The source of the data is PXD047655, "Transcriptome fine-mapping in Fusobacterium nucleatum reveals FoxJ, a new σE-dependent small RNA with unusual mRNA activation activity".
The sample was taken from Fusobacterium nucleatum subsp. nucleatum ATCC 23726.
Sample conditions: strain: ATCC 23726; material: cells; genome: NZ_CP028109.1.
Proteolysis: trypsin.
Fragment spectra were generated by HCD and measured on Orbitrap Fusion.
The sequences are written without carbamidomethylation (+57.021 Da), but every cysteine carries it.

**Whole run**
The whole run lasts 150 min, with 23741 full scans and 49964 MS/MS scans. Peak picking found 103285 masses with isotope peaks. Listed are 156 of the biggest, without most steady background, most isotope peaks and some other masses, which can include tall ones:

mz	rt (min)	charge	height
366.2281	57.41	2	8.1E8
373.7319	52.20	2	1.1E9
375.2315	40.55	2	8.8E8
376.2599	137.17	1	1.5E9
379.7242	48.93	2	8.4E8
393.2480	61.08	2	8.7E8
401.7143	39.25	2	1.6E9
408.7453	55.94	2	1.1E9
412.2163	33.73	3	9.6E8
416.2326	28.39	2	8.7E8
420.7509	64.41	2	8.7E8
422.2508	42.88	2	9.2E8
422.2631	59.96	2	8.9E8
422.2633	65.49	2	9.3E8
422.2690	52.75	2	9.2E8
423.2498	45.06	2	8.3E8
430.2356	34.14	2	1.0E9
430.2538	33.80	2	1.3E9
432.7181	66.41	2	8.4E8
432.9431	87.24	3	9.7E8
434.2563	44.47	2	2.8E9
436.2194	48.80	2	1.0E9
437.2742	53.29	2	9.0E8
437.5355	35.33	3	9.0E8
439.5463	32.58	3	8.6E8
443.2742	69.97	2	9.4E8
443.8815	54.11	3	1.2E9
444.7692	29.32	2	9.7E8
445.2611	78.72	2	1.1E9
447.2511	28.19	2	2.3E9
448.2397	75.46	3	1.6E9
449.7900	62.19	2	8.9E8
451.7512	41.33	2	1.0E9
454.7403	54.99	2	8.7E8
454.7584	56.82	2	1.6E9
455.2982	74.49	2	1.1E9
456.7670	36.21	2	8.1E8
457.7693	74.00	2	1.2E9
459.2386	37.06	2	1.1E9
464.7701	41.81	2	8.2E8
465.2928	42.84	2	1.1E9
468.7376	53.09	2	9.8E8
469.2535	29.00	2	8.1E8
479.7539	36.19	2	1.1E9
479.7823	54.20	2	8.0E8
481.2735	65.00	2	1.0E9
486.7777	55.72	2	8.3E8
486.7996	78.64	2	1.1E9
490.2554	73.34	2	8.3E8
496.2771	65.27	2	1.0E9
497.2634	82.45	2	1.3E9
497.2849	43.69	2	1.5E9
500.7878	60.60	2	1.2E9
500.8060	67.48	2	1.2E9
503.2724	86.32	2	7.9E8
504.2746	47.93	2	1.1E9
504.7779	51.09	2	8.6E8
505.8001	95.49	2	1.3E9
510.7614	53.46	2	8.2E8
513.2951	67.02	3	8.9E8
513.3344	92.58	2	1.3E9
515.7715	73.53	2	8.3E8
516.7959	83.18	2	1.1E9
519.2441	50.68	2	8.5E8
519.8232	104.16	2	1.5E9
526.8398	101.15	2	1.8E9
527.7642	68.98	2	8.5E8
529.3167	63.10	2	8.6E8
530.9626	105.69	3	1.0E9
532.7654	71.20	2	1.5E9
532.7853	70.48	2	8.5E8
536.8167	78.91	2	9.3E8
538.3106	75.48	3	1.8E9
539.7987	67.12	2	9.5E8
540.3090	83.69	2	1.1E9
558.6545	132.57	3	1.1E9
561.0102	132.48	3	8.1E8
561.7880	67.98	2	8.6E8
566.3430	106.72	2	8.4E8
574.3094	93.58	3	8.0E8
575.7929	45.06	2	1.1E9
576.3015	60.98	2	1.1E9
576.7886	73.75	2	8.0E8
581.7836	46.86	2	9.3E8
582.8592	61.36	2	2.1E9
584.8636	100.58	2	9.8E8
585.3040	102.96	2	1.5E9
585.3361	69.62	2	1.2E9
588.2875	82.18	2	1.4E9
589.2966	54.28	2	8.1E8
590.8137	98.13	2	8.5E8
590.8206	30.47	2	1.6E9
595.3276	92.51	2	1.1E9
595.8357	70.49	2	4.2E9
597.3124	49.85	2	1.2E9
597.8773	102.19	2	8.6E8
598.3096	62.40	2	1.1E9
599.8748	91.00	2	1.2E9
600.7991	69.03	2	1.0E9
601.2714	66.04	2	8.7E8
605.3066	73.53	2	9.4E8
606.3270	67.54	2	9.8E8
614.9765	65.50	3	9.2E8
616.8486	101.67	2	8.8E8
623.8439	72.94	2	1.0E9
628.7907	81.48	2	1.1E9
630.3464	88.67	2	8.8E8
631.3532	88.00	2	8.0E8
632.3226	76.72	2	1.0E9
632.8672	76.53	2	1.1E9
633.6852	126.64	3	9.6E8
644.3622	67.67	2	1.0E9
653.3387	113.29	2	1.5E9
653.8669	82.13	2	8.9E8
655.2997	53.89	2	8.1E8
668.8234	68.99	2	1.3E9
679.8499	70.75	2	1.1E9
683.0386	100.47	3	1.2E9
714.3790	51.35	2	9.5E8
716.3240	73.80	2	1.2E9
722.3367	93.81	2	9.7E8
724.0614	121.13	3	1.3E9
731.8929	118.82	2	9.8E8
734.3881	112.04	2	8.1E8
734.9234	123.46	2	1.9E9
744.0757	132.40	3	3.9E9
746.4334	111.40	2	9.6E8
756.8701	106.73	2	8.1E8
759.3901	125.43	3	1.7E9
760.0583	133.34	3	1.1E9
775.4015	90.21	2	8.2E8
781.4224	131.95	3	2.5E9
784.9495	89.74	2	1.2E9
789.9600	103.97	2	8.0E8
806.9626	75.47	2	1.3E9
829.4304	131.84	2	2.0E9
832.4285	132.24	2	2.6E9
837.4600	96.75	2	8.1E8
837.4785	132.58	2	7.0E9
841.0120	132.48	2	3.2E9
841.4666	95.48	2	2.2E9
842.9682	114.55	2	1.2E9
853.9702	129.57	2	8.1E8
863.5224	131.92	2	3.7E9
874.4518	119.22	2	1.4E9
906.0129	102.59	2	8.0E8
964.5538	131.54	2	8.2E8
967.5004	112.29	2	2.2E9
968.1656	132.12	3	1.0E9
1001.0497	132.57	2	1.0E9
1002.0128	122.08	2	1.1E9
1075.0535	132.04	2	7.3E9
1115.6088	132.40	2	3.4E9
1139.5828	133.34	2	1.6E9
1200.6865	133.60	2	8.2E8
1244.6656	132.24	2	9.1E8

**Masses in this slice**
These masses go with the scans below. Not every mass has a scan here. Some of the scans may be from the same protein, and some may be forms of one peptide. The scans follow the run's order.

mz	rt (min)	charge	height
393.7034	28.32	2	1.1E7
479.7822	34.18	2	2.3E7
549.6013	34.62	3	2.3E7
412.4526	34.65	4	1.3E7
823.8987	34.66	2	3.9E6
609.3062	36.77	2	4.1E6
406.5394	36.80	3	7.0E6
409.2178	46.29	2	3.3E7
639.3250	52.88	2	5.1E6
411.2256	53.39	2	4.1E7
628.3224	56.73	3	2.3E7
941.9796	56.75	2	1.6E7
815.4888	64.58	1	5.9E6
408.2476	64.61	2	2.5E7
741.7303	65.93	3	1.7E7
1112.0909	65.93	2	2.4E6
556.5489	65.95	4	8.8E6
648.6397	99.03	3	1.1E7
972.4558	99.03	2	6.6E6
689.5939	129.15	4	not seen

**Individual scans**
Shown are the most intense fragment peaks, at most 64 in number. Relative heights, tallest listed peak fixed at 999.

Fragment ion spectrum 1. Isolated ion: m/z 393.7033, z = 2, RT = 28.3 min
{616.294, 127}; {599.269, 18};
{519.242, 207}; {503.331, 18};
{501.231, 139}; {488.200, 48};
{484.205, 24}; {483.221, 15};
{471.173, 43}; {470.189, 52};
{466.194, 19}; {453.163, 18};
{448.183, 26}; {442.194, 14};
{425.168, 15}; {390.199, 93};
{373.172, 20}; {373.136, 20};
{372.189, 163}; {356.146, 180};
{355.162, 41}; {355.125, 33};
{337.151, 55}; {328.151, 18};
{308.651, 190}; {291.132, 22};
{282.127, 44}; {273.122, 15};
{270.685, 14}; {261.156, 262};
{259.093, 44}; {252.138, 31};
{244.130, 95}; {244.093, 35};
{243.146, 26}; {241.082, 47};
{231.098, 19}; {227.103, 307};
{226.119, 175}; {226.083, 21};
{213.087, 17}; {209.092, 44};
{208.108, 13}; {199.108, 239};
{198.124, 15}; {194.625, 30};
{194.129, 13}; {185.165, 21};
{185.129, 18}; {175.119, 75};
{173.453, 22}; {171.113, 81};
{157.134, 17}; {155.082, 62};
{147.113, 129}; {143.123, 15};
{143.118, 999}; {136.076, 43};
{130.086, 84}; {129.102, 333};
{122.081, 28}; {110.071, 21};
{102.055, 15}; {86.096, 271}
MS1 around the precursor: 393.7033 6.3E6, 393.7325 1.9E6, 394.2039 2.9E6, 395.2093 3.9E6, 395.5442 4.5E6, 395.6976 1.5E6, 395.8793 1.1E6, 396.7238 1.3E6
Proposed peptide: GIPEENK
Confidence: probable, 90%
From: Alanine--tRNA ligase (alaS, D5RBP3)
Peak labels:
86.096,imm L/I
102.055,imm E
129.102,y1-H2O
130.086,y1-NH3
143.118,a2
147.113,y1
171.113,b2
199.108,PE-CO internal
209.092,PE-H2O internal
226.083,EN-H2O internal
227.103,PE internal
231.098,EE-CO internal
241.082,EE-H2O internal
243.146,y2-H2O
244.093,EN internal
244.130,y2-NH3
259.093,EE internal
261.156,y2
308.651,y5(2+)
355.125,EEN-H2O internal
356.146,PEE internal
372.189,y3-H2O
373.136,EEN internal
373.172,y3-NH3
390.199,y3
470.189,PEEN internal
501.231,y4-H2O
519.242,y4
599.269,y5-NH3
616.294,y5

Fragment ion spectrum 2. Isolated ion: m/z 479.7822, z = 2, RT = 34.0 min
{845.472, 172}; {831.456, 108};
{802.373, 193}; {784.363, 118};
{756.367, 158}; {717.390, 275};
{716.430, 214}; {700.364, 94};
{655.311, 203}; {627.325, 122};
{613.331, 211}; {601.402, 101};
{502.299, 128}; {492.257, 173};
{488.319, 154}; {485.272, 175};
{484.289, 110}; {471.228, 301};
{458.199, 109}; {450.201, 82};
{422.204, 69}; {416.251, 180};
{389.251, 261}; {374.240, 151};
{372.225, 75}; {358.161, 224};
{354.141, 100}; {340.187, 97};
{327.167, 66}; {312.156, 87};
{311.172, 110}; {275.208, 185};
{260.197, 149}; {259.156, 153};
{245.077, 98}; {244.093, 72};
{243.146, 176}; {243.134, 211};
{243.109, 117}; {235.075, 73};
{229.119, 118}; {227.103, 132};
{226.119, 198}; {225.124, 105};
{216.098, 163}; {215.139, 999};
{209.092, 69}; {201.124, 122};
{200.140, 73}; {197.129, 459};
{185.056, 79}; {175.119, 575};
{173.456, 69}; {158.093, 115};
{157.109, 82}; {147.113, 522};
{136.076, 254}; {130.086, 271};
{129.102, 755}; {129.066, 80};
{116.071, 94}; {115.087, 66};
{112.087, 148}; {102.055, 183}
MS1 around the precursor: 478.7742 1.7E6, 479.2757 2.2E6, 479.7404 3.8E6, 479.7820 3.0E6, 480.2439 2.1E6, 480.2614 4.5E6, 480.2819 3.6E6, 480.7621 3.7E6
Proposed peptide: IEDIVNKK
Confidence: secure, 99%
From: Alanine--tRNA ligase (alaS, D5RBP3)
Peak labels:
102.055,imm E
129.102,y1-H2O
130.086,y1-NH3
147.113,y1
215.139,a2
225.124,b2-H2O
243.134,b2
275.208,y2
358.161,b3
372.225,y3-NH3
389.251,y3
488.319,y4
601.402,y5
716.430,y6
845.472,y7

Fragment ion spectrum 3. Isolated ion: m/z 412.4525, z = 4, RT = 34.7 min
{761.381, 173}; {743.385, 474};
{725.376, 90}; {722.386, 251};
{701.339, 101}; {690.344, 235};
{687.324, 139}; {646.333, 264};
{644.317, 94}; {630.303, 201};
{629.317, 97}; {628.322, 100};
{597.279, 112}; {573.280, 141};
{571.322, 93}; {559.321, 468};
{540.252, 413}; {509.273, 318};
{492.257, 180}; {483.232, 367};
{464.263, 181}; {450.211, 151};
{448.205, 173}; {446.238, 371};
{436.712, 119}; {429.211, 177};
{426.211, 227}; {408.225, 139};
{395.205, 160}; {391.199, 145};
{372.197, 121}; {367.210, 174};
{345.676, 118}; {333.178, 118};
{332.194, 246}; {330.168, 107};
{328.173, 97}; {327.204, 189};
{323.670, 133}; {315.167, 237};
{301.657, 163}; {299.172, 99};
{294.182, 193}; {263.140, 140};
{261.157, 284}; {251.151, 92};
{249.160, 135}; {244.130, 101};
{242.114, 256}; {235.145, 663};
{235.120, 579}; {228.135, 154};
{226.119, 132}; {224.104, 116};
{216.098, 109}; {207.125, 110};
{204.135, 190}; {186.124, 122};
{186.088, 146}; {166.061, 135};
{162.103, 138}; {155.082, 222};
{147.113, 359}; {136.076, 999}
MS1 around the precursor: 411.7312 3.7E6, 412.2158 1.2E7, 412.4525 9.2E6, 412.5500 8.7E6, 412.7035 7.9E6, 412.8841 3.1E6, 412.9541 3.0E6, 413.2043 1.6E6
Proposed peptide: GGGRPDFAQAGGKDEGK
Confidence: secure, 99%
From: Alanine--tRNA ligase (alaS, D5RBP3)
Peak labels:
147.113,y1
186.124,y2-H2O
204.135,y2
315.167,y3-H2O
328.173,b4
333.178,y3
345.676,y7(2+)
436.712,y9-NH3(2+)
448.205,y4
540.252,b6
687.324,b7
690.344,y7
761.381,y8

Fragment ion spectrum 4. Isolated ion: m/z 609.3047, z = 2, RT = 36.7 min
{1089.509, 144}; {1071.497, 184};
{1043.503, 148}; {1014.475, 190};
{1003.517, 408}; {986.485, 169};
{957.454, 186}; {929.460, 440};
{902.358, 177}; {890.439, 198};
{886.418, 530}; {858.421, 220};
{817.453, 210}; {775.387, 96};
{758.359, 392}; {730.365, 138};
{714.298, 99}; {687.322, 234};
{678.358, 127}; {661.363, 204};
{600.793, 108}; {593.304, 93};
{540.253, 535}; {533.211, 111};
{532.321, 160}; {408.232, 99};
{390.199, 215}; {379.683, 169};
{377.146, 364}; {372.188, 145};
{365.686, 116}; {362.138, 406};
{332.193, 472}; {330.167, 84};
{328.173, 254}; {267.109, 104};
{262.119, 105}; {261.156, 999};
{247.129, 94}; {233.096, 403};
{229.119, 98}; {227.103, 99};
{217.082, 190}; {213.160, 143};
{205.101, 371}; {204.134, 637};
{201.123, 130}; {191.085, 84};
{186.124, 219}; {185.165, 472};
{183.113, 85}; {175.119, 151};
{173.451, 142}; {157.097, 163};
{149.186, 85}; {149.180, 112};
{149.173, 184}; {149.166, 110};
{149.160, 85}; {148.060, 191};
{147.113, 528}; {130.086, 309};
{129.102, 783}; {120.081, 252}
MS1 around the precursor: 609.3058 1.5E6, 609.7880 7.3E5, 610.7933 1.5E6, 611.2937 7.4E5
Compared with scan 3, the neutral mass is about 429.19 Da lighter. Recurring here: scan 3's b4, b6, b7, y1 and y2. Shifted by that mass: scan 3's y7 to 261.156 (y3 here), y8 to 332.193 (y4 here).
Proposed peptide: GGGRPDFAQAGGK
Confidence: secure, 99%
From: Alanine--tRNA ligase (alaS, D5RBP3)
Peak labels:
120.081,imm F
129.102,y1-H2O
130.086,y1-NH3
147.113,y1
186.124,y2-H2O
204.134,y2
261.156,y3
262.119,b6-NH3(2+)
328.173,b4
332.193,y4
379.683,b8(2+)
540.253,b6
600.793,p-NH3(2+)
678.358,y7
687.322,b7
730.365,a8
758.359,b8
858.421,a9
886.418,b9
890.439,y9
929.460,a10
957.454,b10
986.485,a11
1014.475,b11
1043.503,a12
1071.497,b12

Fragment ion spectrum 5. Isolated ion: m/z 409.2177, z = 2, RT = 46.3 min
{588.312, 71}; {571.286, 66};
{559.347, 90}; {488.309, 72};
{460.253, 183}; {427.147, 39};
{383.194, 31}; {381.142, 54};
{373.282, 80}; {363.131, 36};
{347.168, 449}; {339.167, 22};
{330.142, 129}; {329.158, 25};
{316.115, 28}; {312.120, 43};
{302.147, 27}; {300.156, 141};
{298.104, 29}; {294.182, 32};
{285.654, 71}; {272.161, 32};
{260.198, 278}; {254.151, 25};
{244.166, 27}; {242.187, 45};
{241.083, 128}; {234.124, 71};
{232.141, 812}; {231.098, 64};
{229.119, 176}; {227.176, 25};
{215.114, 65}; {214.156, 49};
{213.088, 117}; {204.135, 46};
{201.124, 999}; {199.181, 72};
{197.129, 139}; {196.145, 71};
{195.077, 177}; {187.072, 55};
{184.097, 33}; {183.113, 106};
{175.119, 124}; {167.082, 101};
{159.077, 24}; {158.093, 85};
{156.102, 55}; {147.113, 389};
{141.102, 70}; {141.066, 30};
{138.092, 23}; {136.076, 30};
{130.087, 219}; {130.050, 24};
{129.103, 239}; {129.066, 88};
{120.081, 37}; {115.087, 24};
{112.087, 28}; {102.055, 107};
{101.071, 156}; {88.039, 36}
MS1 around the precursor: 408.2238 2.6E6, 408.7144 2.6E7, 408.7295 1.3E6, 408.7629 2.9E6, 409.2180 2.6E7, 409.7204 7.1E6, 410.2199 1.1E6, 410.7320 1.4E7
Proposed peptide: EEADILK
Confidence: probable, 95%
From: Alanine--tRNA ligase (alaS, D5RBP3)
Peak labels:
88.039,imm D
102.055,a1
129.103,y1-H2O
130.087,y1-NH3
147.113,y1
231.098,a2
241.083,b2-H2O
242.187,y2-H2O
260.198,y2
298.104,EAD-H2O internal
300.156,ADI internal
312.120,b3-H2O
316.115,EAD internal
373.282,y3
427.147,b4-H2O
488.309,y4
559.347,y5

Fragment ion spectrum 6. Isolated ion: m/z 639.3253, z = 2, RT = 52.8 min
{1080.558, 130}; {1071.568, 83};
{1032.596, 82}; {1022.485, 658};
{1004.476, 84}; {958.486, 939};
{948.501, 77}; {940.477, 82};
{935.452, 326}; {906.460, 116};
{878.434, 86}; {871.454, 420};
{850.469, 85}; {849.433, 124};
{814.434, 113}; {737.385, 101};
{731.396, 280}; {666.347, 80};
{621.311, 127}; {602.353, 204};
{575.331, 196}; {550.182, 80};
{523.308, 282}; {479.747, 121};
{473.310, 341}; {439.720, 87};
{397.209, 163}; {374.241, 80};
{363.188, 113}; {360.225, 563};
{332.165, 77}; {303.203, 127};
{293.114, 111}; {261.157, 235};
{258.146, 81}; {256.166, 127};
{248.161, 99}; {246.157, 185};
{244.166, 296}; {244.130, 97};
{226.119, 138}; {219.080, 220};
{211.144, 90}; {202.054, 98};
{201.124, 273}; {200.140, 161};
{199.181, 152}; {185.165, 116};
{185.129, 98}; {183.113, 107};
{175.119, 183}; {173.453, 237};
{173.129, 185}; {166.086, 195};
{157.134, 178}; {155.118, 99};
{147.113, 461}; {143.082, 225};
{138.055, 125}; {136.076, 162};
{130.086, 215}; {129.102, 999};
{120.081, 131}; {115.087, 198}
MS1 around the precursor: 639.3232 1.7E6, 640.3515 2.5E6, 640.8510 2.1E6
Proposed peptide: AAISGM(+15.99)EEIGGVK
Confidence: secure, 99%
From: Alanine--tRNA ligase (alaS, D5RBP3)
Peak labels:
115.087,a2
129.102,y1-H2O
130.086,y1-NH3
143.082,b2
147.113,y1
256.166,b3
258.146,ISG internal
303.203,y3
360.225,y4
439.720,y8(2+)
473.310,y5
602.353,y6
731.396,y7
814.434,y8-CH4SO
871.454,y9-CH4SO
878.434,y8
935.452,y9
958.486,y10-CH4SO
1004.476,y10-H2O
1022.485,y10
1071.568,y11-CH4SO

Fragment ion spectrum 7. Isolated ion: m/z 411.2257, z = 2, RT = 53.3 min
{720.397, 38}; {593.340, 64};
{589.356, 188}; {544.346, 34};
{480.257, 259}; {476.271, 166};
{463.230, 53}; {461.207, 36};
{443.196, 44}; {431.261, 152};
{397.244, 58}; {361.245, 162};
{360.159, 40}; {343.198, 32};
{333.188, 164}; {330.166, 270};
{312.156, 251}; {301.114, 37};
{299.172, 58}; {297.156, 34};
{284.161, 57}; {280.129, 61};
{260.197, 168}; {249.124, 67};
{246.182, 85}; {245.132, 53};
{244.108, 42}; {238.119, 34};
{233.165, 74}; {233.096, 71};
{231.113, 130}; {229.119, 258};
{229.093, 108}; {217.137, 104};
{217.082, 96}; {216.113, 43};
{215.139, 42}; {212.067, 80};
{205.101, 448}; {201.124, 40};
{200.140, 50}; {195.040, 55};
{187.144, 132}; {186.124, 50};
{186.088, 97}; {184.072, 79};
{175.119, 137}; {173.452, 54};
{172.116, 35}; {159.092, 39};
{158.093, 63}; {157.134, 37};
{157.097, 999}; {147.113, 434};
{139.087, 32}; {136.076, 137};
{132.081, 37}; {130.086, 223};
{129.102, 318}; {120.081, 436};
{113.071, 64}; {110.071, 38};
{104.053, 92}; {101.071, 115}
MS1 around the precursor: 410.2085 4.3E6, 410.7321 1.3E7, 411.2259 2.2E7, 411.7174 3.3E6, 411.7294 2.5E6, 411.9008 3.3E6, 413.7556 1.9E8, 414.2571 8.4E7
Proposed peptide: TMIDTIK
Confidence: secure, 99%
From: Alanine--tRNA ligase (alaS, D5RBP3)
Peak labels:
104.053,imm M
129.102,y1-H2O
130.086,y1-NH3
147.113,y1
205.101,a2
233.096,b2
260.197,y2
312.156,IDT-H2O internal
330.166,IDT internal
360.159,MID internal
361.245,y3
443.196,b4-H2O
461.207,b4
476.271,y4
589.356,y5
720.397,y6

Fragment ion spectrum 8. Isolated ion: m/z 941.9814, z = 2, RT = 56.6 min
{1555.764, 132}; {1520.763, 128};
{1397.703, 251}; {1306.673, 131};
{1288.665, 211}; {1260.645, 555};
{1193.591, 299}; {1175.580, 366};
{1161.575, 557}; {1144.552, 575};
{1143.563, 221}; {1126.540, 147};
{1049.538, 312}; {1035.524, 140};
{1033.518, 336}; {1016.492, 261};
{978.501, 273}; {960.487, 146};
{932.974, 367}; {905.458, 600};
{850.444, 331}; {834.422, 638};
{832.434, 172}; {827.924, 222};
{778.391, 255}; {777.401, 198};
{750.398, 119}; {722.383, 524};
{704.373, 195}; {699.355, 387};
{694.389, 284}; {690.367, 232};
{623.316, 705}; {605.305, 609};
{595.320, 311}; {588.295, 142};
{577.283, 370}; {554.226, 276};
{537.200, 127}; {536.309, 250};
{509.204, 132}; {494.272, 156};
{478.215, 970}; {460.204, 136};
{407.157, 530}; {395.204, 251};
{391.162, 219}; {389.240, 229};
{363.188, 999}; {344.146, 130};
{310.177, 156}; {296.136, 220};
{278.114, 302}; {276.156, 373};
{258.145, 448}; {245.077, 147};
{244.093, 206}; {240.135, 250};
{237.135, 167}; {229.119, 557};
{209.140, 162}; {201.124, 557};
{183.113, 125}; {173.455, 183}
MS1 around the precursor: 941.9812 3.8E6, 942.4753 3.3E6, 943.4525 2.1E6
Proposed peptide: EVVGTHVQQAGSLVDSEK
Confidence: secure, 99%
From: Alanine--tRNA ligase (alaS, D5RBP3)
Peak labels:
201.124,a2
209.140,HV-CO internal
229.119,b2
237.135,HV internal
258.145,y2-H2O
276.156,y2
296.136,GTH internal
310.177,b3-H2O
363.188,y3
395.204,VGTH internal
460.204,y4-H2O
478.215,y4
577.283,y5
588.295,b12-H2O(2+)
595.320,a6
605.305,b6-H2O
623.316,b6
690.367,y6
694.389,a7
699.355,y13(2+)
704.373,b7-H2O
722.383,b7
777.401,y7
778.391,y15(2+)
827.924,y16(2+)
832.434,b8-H2O
834.422,y8
850.444,b8
905.458,y9
932.974,p-H2O(2+)
960.487,b9-H2O
978.501,b9
1016.492,y10-NH3
1033.518,y10
1049.538,b10
1143.563,y11-H2O
1144.552,y11-NH3
1161.575,y11
1175.580,b12-H2O
1193.591,b12
1260.645,y12
1288.665,b13-H2O
1306.673,b13
1397.703,y13
1520.763,b15
1555.764,y15

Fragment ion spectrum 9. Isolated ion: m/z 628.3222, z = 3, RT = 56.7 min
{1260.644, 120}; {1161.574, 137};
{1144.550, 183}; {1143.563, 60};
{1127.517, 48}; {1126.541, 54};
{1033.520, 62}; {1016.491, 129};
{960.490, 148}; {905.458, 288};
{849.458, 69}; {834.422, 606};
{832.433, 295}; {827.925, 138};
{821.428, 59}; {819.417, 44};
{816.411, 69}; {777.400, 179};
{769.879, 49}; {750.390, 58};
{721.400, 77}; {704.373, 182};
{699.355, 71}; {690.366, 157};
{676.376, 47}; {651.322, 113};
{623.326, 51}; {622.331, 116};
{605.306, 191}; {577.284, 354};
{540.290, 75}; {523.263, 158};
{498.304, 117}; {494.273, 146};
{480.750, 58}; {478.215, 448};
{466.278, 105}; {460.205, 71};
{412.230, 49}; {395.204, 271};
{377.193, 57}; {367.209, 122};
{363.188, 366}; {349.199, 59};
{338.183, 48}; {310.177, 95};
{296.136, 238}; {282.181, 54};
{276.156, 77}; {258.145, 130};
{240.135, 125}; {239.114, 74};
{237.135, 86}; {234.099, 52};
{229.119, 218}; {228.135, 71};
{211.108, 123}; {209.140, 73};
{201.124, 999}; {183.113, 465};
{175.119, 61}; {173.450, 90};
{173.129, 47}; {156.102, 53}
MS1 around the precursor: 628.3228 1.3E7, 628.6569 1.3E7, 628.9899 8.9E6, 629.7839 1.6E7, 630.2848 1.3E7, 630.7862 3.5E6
Same neutral mass as scan 8, at another charge and at about the same time. Recurring here: scan 8's y7, y8, y9, y10, y11, y12, y13(2+) and y16(2+).
Proposed peptide: EVVGTHVQQAGSLVDSEK
Confidence: secure, 99%
From: Alanine--tRNA ligase (alaS, D5RBP3)
Peak labels:
201.124,a2
209.140,HV-CO internal
211.108,b2-H2O
228.135,VQ internal
229.119,b2
237.135,HV internal
239.114,TH internal
258.145,y2-H2O
276.156,y2
296.136,GTH internal
310.177,b3-H2O
338.183,THV internal
363.188,y3
395.204,VGTH internal
460.205,y4-H2O
478.215,y4
480.750,b9-H2O(2+)
577.284,y5
605.306,b6-H2O
690.366,y6
699.355,y13(2+)
704.373,b7-H2O
769.879,y15-NH3(2+)
777.400,y7
816.411,y8-H2O
819.417,y16-NH3(2+)
827.925,y16(2+)
832.433,b8-H2O
834.422,y8
905.458,y9
960.490,b9-H2O
1016.491,y10-NH3
1033.520,y10
1143.563,y11-H2O
1144.550,y11-NH3
1161.574,y11
1260.644,y12

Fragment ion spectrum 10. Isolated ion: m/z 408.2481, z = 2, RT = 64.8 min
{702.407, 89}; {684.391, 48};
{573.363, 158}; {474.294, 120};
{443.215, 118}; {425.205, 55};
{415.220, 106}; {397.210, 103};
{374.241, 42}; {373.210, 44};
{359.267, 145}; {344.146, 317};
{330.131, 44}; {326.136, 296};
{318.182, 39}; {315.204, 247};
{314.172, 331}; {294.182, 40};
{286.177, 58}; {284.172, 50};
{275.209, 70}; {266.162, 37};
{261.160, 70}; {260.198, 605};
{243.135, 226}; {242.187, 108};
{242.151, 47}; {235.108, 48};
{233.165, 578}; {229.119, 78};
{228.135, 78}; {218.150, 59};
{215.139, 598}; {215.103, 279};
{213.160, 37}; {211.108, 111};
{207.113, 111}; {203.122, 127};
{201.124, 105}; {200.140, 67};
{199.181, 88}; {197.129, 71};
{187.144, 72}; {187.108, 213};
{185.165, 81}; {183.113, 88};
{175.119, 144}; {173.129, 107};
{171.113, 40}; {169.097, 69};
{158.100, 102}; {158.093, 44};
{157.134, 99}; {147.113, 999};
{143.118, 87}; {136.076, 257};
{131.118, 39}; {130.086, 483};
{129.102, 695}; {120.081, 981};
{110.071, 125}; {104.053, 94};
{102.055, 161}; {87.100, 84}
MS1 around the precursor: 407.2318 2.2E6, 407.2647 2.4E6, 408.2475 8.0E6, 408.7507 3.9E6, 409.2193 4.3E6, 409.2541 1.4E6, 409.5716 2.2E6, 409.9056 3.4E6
Proposed peptide: LEVDVIK
Confidence: secure, 99%
From: Alanine--tRNA ligase (alaS, D5RBP3)
Peak labels:
102.055,imm E
129.102,y1-H2O
130.086,y1-NH3
147.113,y1
215.139,a2
242.187,y2-H2O
243.135,b2
260.198,y2
314.172,VDV internal
326.136,EVD-H2O internal
344.146,EVD internal
359.267,y3
443.215,EVDV internal
474.294,y4
573.363,y5
684.391,y6-H2O
702.407,y6

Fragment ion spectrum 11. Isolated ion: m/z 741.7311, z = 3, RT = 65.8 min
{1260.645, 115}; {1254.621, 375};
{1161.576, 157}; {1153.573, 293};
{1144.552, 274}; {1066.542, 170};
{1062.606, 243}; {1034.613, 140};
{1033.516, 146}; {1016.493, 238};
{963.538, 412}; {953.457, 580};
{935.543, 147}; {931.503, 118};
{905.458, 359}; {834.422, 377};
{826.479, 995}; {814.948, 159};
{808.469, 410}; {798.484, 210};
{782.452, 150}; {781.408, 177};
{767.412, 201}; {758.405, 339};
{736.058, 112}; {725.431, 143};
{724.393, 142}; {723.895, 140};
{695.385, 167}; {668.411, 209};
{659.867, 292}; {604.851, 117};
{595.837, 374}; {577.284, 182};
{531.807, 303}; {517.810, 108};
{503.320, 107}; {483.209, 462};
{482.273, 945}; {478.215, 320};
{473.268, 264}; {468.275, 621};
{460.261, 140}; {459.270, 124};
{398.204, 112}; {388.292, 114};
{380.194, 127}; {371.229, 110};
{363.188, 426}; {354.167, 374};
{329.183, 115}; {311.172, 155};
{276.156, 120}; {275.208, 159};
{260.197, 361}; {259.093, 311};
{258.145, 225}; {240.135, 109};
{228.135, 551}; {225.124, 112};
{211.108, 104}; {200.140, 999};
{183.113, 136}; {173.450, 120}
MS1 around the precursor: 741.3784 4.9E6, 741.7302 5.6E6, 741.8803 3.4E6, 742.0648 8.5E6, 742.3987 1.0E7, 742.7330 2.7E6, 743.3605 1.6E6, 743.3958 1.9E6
Relative to scan 8, the neutral mass is about 340.22 Da heavier. Recurring here: that scan's y3, y4, y5, y8, y9, y10, y11 and y12. Moved by the same mass: that scan's b6 to 963.538 (b9 here), b7 to 1062.606 (b10 here).
Proposed peptide: ALREVVGTHVQQAGSLVDSEK
Confidence: secure, 99%
From: Alanine--tRNA ligase (alaS, D5RBP3)
Peak labels:
200.140,VQ-CO internal
228.135,VQ internal
258.145,y2-H2O
276.156,y2
329.183,AGSL internal
363.188,y3
473.268,b9-H2O(2+)
478.215,y4
482.273,b9(2+)
531.807,b10(2+)
577.284,y5
595.837,b11(2+)
659.867,b12(2+)
668.411,b6
695.385,b13(2+)
723.895,b14(2+)
724.393,b14(2+) 13C
725.431,b7
736.058,p-NH3(3+)
758.405,b15-H2O(2+)
767.412,b15(2+)
798.484,a8
808.469,b8-H2O
814.948,b16-H2O(2+)
826.479,b8
834.422,y8
905.458,y9
935.543,a9
963.538,b9
1016.493,y10-NH3
1033.516,y10
1034.613,a10
1062.606,b10
1144.552,y11-NH3
1161.576,y11
1260.645,y12

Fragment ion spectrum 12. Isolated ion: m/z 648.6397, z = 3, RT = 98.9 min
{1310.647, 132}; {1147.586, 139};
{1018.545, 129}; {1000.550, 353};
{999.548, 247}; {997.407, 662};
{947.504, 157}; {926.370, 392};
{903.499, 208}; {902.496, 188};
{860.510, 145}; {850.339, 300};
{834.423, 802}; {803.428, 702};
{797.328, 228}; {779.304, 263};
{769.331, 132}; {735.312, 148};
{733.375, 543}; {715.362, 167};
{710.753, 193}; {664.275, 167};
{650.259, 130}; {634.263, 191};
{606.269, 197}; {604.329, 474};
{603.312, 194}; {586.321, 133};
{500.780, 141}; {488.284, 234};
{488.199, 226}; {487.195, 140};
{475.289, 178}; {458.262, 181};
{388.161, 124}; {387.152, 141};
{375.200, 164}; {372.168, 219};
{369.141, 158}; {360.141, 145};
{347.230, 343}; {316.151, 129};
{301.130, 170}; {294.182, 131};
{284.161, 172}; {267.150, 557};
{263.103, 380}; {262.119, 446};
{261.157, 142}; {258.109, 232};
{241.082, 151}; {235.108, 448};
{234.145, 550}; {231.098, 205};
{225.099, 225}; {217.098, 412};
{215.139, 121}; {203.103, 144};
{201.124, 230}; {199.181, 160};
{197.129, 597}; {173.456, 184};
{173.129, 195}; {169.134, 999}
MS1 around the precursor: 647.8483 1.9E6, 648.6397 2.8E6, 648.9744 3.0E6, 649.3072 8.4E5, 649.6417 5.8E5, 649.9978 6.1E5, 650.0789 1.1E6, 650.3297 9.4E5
Proposed peptide: FDFSHYEALTEEQLSK
Confidence: secure, 99%
From: Alanine--tRNA ligase (alaS, D5RBP3)
Peak labels:
173.129,LS-CO internal
197.129,LT-H2O internal
201.124,LS internal
203.103,TE-CO internal
215.139,LT internal
225.099,SH internal
231.098,TE internal
234.145,y2
235.108,a2
258.109,EQ internal
263.103,b2
301.130,HY internal
347.230,y3
360.141,TEE internal
369.141,EEQ-H2O internal
372.168,FSH internal
387.152,EEQ internal
388.161,SHY internal
458.262,y4-NH3
475.289,y4
487.195,DFSH internal
488.199,TEEQ internal
586.321,y5-H2O
604.329,y5
606.269,b10(2+)
634.263,b5
715.362,y6-H2O
733.375,y6
735.312,b12(2+)
769.331,a6
797.328,b6
834.423,y7
926.370,b7
947.504,y8
997.407,b8
1018.545,y9
1147.586,y10
1310.647,y11

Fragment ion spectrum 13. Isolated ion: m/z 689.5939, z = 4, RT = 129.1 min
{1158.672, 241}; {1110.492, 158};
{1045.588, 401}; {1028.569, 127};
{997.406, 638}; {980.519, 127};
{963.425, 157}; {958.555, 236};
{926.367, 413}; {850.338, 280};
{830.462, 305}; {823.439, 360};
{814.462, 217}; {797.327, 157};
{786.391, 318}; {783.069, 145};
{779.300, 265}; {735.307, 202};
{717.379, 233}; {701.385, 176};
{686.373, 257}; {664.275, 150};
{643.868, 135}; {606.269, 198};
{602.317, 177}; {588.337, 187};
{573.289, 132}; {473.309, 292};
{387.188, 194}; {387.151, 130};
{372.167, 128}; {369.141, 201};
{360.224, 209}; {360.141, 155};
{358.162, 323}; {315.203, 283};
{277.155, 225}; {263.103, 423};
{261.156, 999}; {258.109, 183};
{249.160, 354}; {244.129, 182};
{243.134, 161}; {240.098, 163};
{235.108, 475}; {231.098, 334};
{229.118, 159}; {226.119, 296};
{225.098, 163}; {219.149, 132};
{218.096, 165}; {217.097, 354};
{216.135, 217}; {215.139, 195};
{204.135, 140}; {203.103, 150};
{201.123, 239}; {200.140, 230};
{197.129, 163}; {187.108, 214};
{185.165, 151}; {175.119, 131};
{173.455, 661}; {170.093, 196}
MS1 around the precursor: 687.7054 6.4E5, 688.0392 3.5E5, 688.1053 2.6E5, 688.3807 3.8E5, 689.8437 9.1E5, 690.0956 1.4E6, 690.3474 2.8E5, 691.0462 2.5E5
Relative to scan 12, this peptide measures about 811.45 Da heavier. The peaks in common include scan 12's b2, b6, b7, b8, b10(2+) and b12(2+). Shifted by that mass: that scan's y2 to 1045.588 (y9 here), y3 to 1158.672 (y10 here).
Proposed peptide: FDFSHYEALTEEQLSKIEDIVNK
Confidence: secure, 99%
From: Alanine--tRNA ligase (alaS, D5RBP3)
Peak labels:
197.129,LT-H2O internal
201.123,LS internal
203.103,TE-CO internal
215.139,LT internal
216.135,SK internal
225.098,SH internal
229.118,DI internal
231.098,TE internal
235.108,a2
240.098,EQ-H2O internal
243.134,IE internal
244.129,y2-NH3
258.109,EQ internal
261.156,y2
263.103,b2
358.162,IED internal
360.141,TEE internal
360.224,y3
369.141,EEQ-H2O internal
372.167,FSH internal
387.151,EEQ internal
473.309,y4
588.337,y5
606.269,b10(2+)
643.868,y11(2+)
717.379,y6
735.307,b12(2+)
797.327,b6
823.439,y14(2+)
830.462,y7
926.367,b7
958.555,y8
997.406,b8
1028.569,y9-NH3
1045.588,y9
1110.492,b9
1158.672,y10

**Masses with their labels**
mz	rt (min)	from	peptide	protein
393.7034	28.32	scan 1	GIPEENK	alaS
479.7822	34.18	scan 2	IEDIVNKK	alaS
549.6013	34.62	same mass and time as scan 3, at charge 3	GGGRPDFAQAGGKDEGK	alaS
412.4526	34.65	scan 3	GGGRPDFAQAGGKDEGK	alaS
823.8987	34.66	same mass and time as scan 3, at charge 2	GGGRPDFAQAGGKDEGK	alaS
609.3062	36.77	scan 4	GGGRPDFAQAGGK	alaS
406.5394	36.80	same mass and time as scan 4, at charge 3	GGGRPDFAQAGGK	alaS
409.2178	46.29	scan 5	EEADILK	alaS
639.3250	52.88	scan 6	AAISGM(+15.99)EEIGGVK	alaS
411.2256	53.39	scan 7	TMIDTIK	alaS
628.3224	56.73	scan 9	EVVGTHVQQAGSLVDSEK	alaS
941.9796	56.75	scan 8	EVVGTHVQQAGSLVDSEK	alaS
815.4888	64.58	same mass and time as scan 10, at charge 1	LEVDVIK	alaS
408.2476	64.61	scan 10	LEVDVIK	alaS
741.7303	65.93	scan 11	ALREVVGTHVQQAGSLVDSEK	alaS
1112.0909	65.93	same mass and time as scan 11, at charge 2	ALREVVGTHVQQAGSLVDSEK	alaS
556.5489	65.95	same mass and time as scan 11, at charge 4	ALREVVGTHVQQAGSLVDSEK	alaS
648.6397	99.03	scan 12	FDFSHYEALTEEQLSK	alaS
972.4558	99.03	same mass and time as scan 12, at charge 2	FDFSHYEALTEEQLSK	alaS
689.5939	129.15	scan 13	FDFSHYEALTEEQLSKIEDIVNK	alaS

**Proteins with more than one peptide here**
- Scans 1, 2, 3, 4, 5, 6, 7, 8, 9, 10, 11, 12 and 13: 12 peptides of Alanine--tRNA ligase (alaS, D5RBP3). These scans cover residues 532-538, 542-548, 565-585, 588-611, 701-707, 752-764, 780-786 and 834-850 of its 867 residues.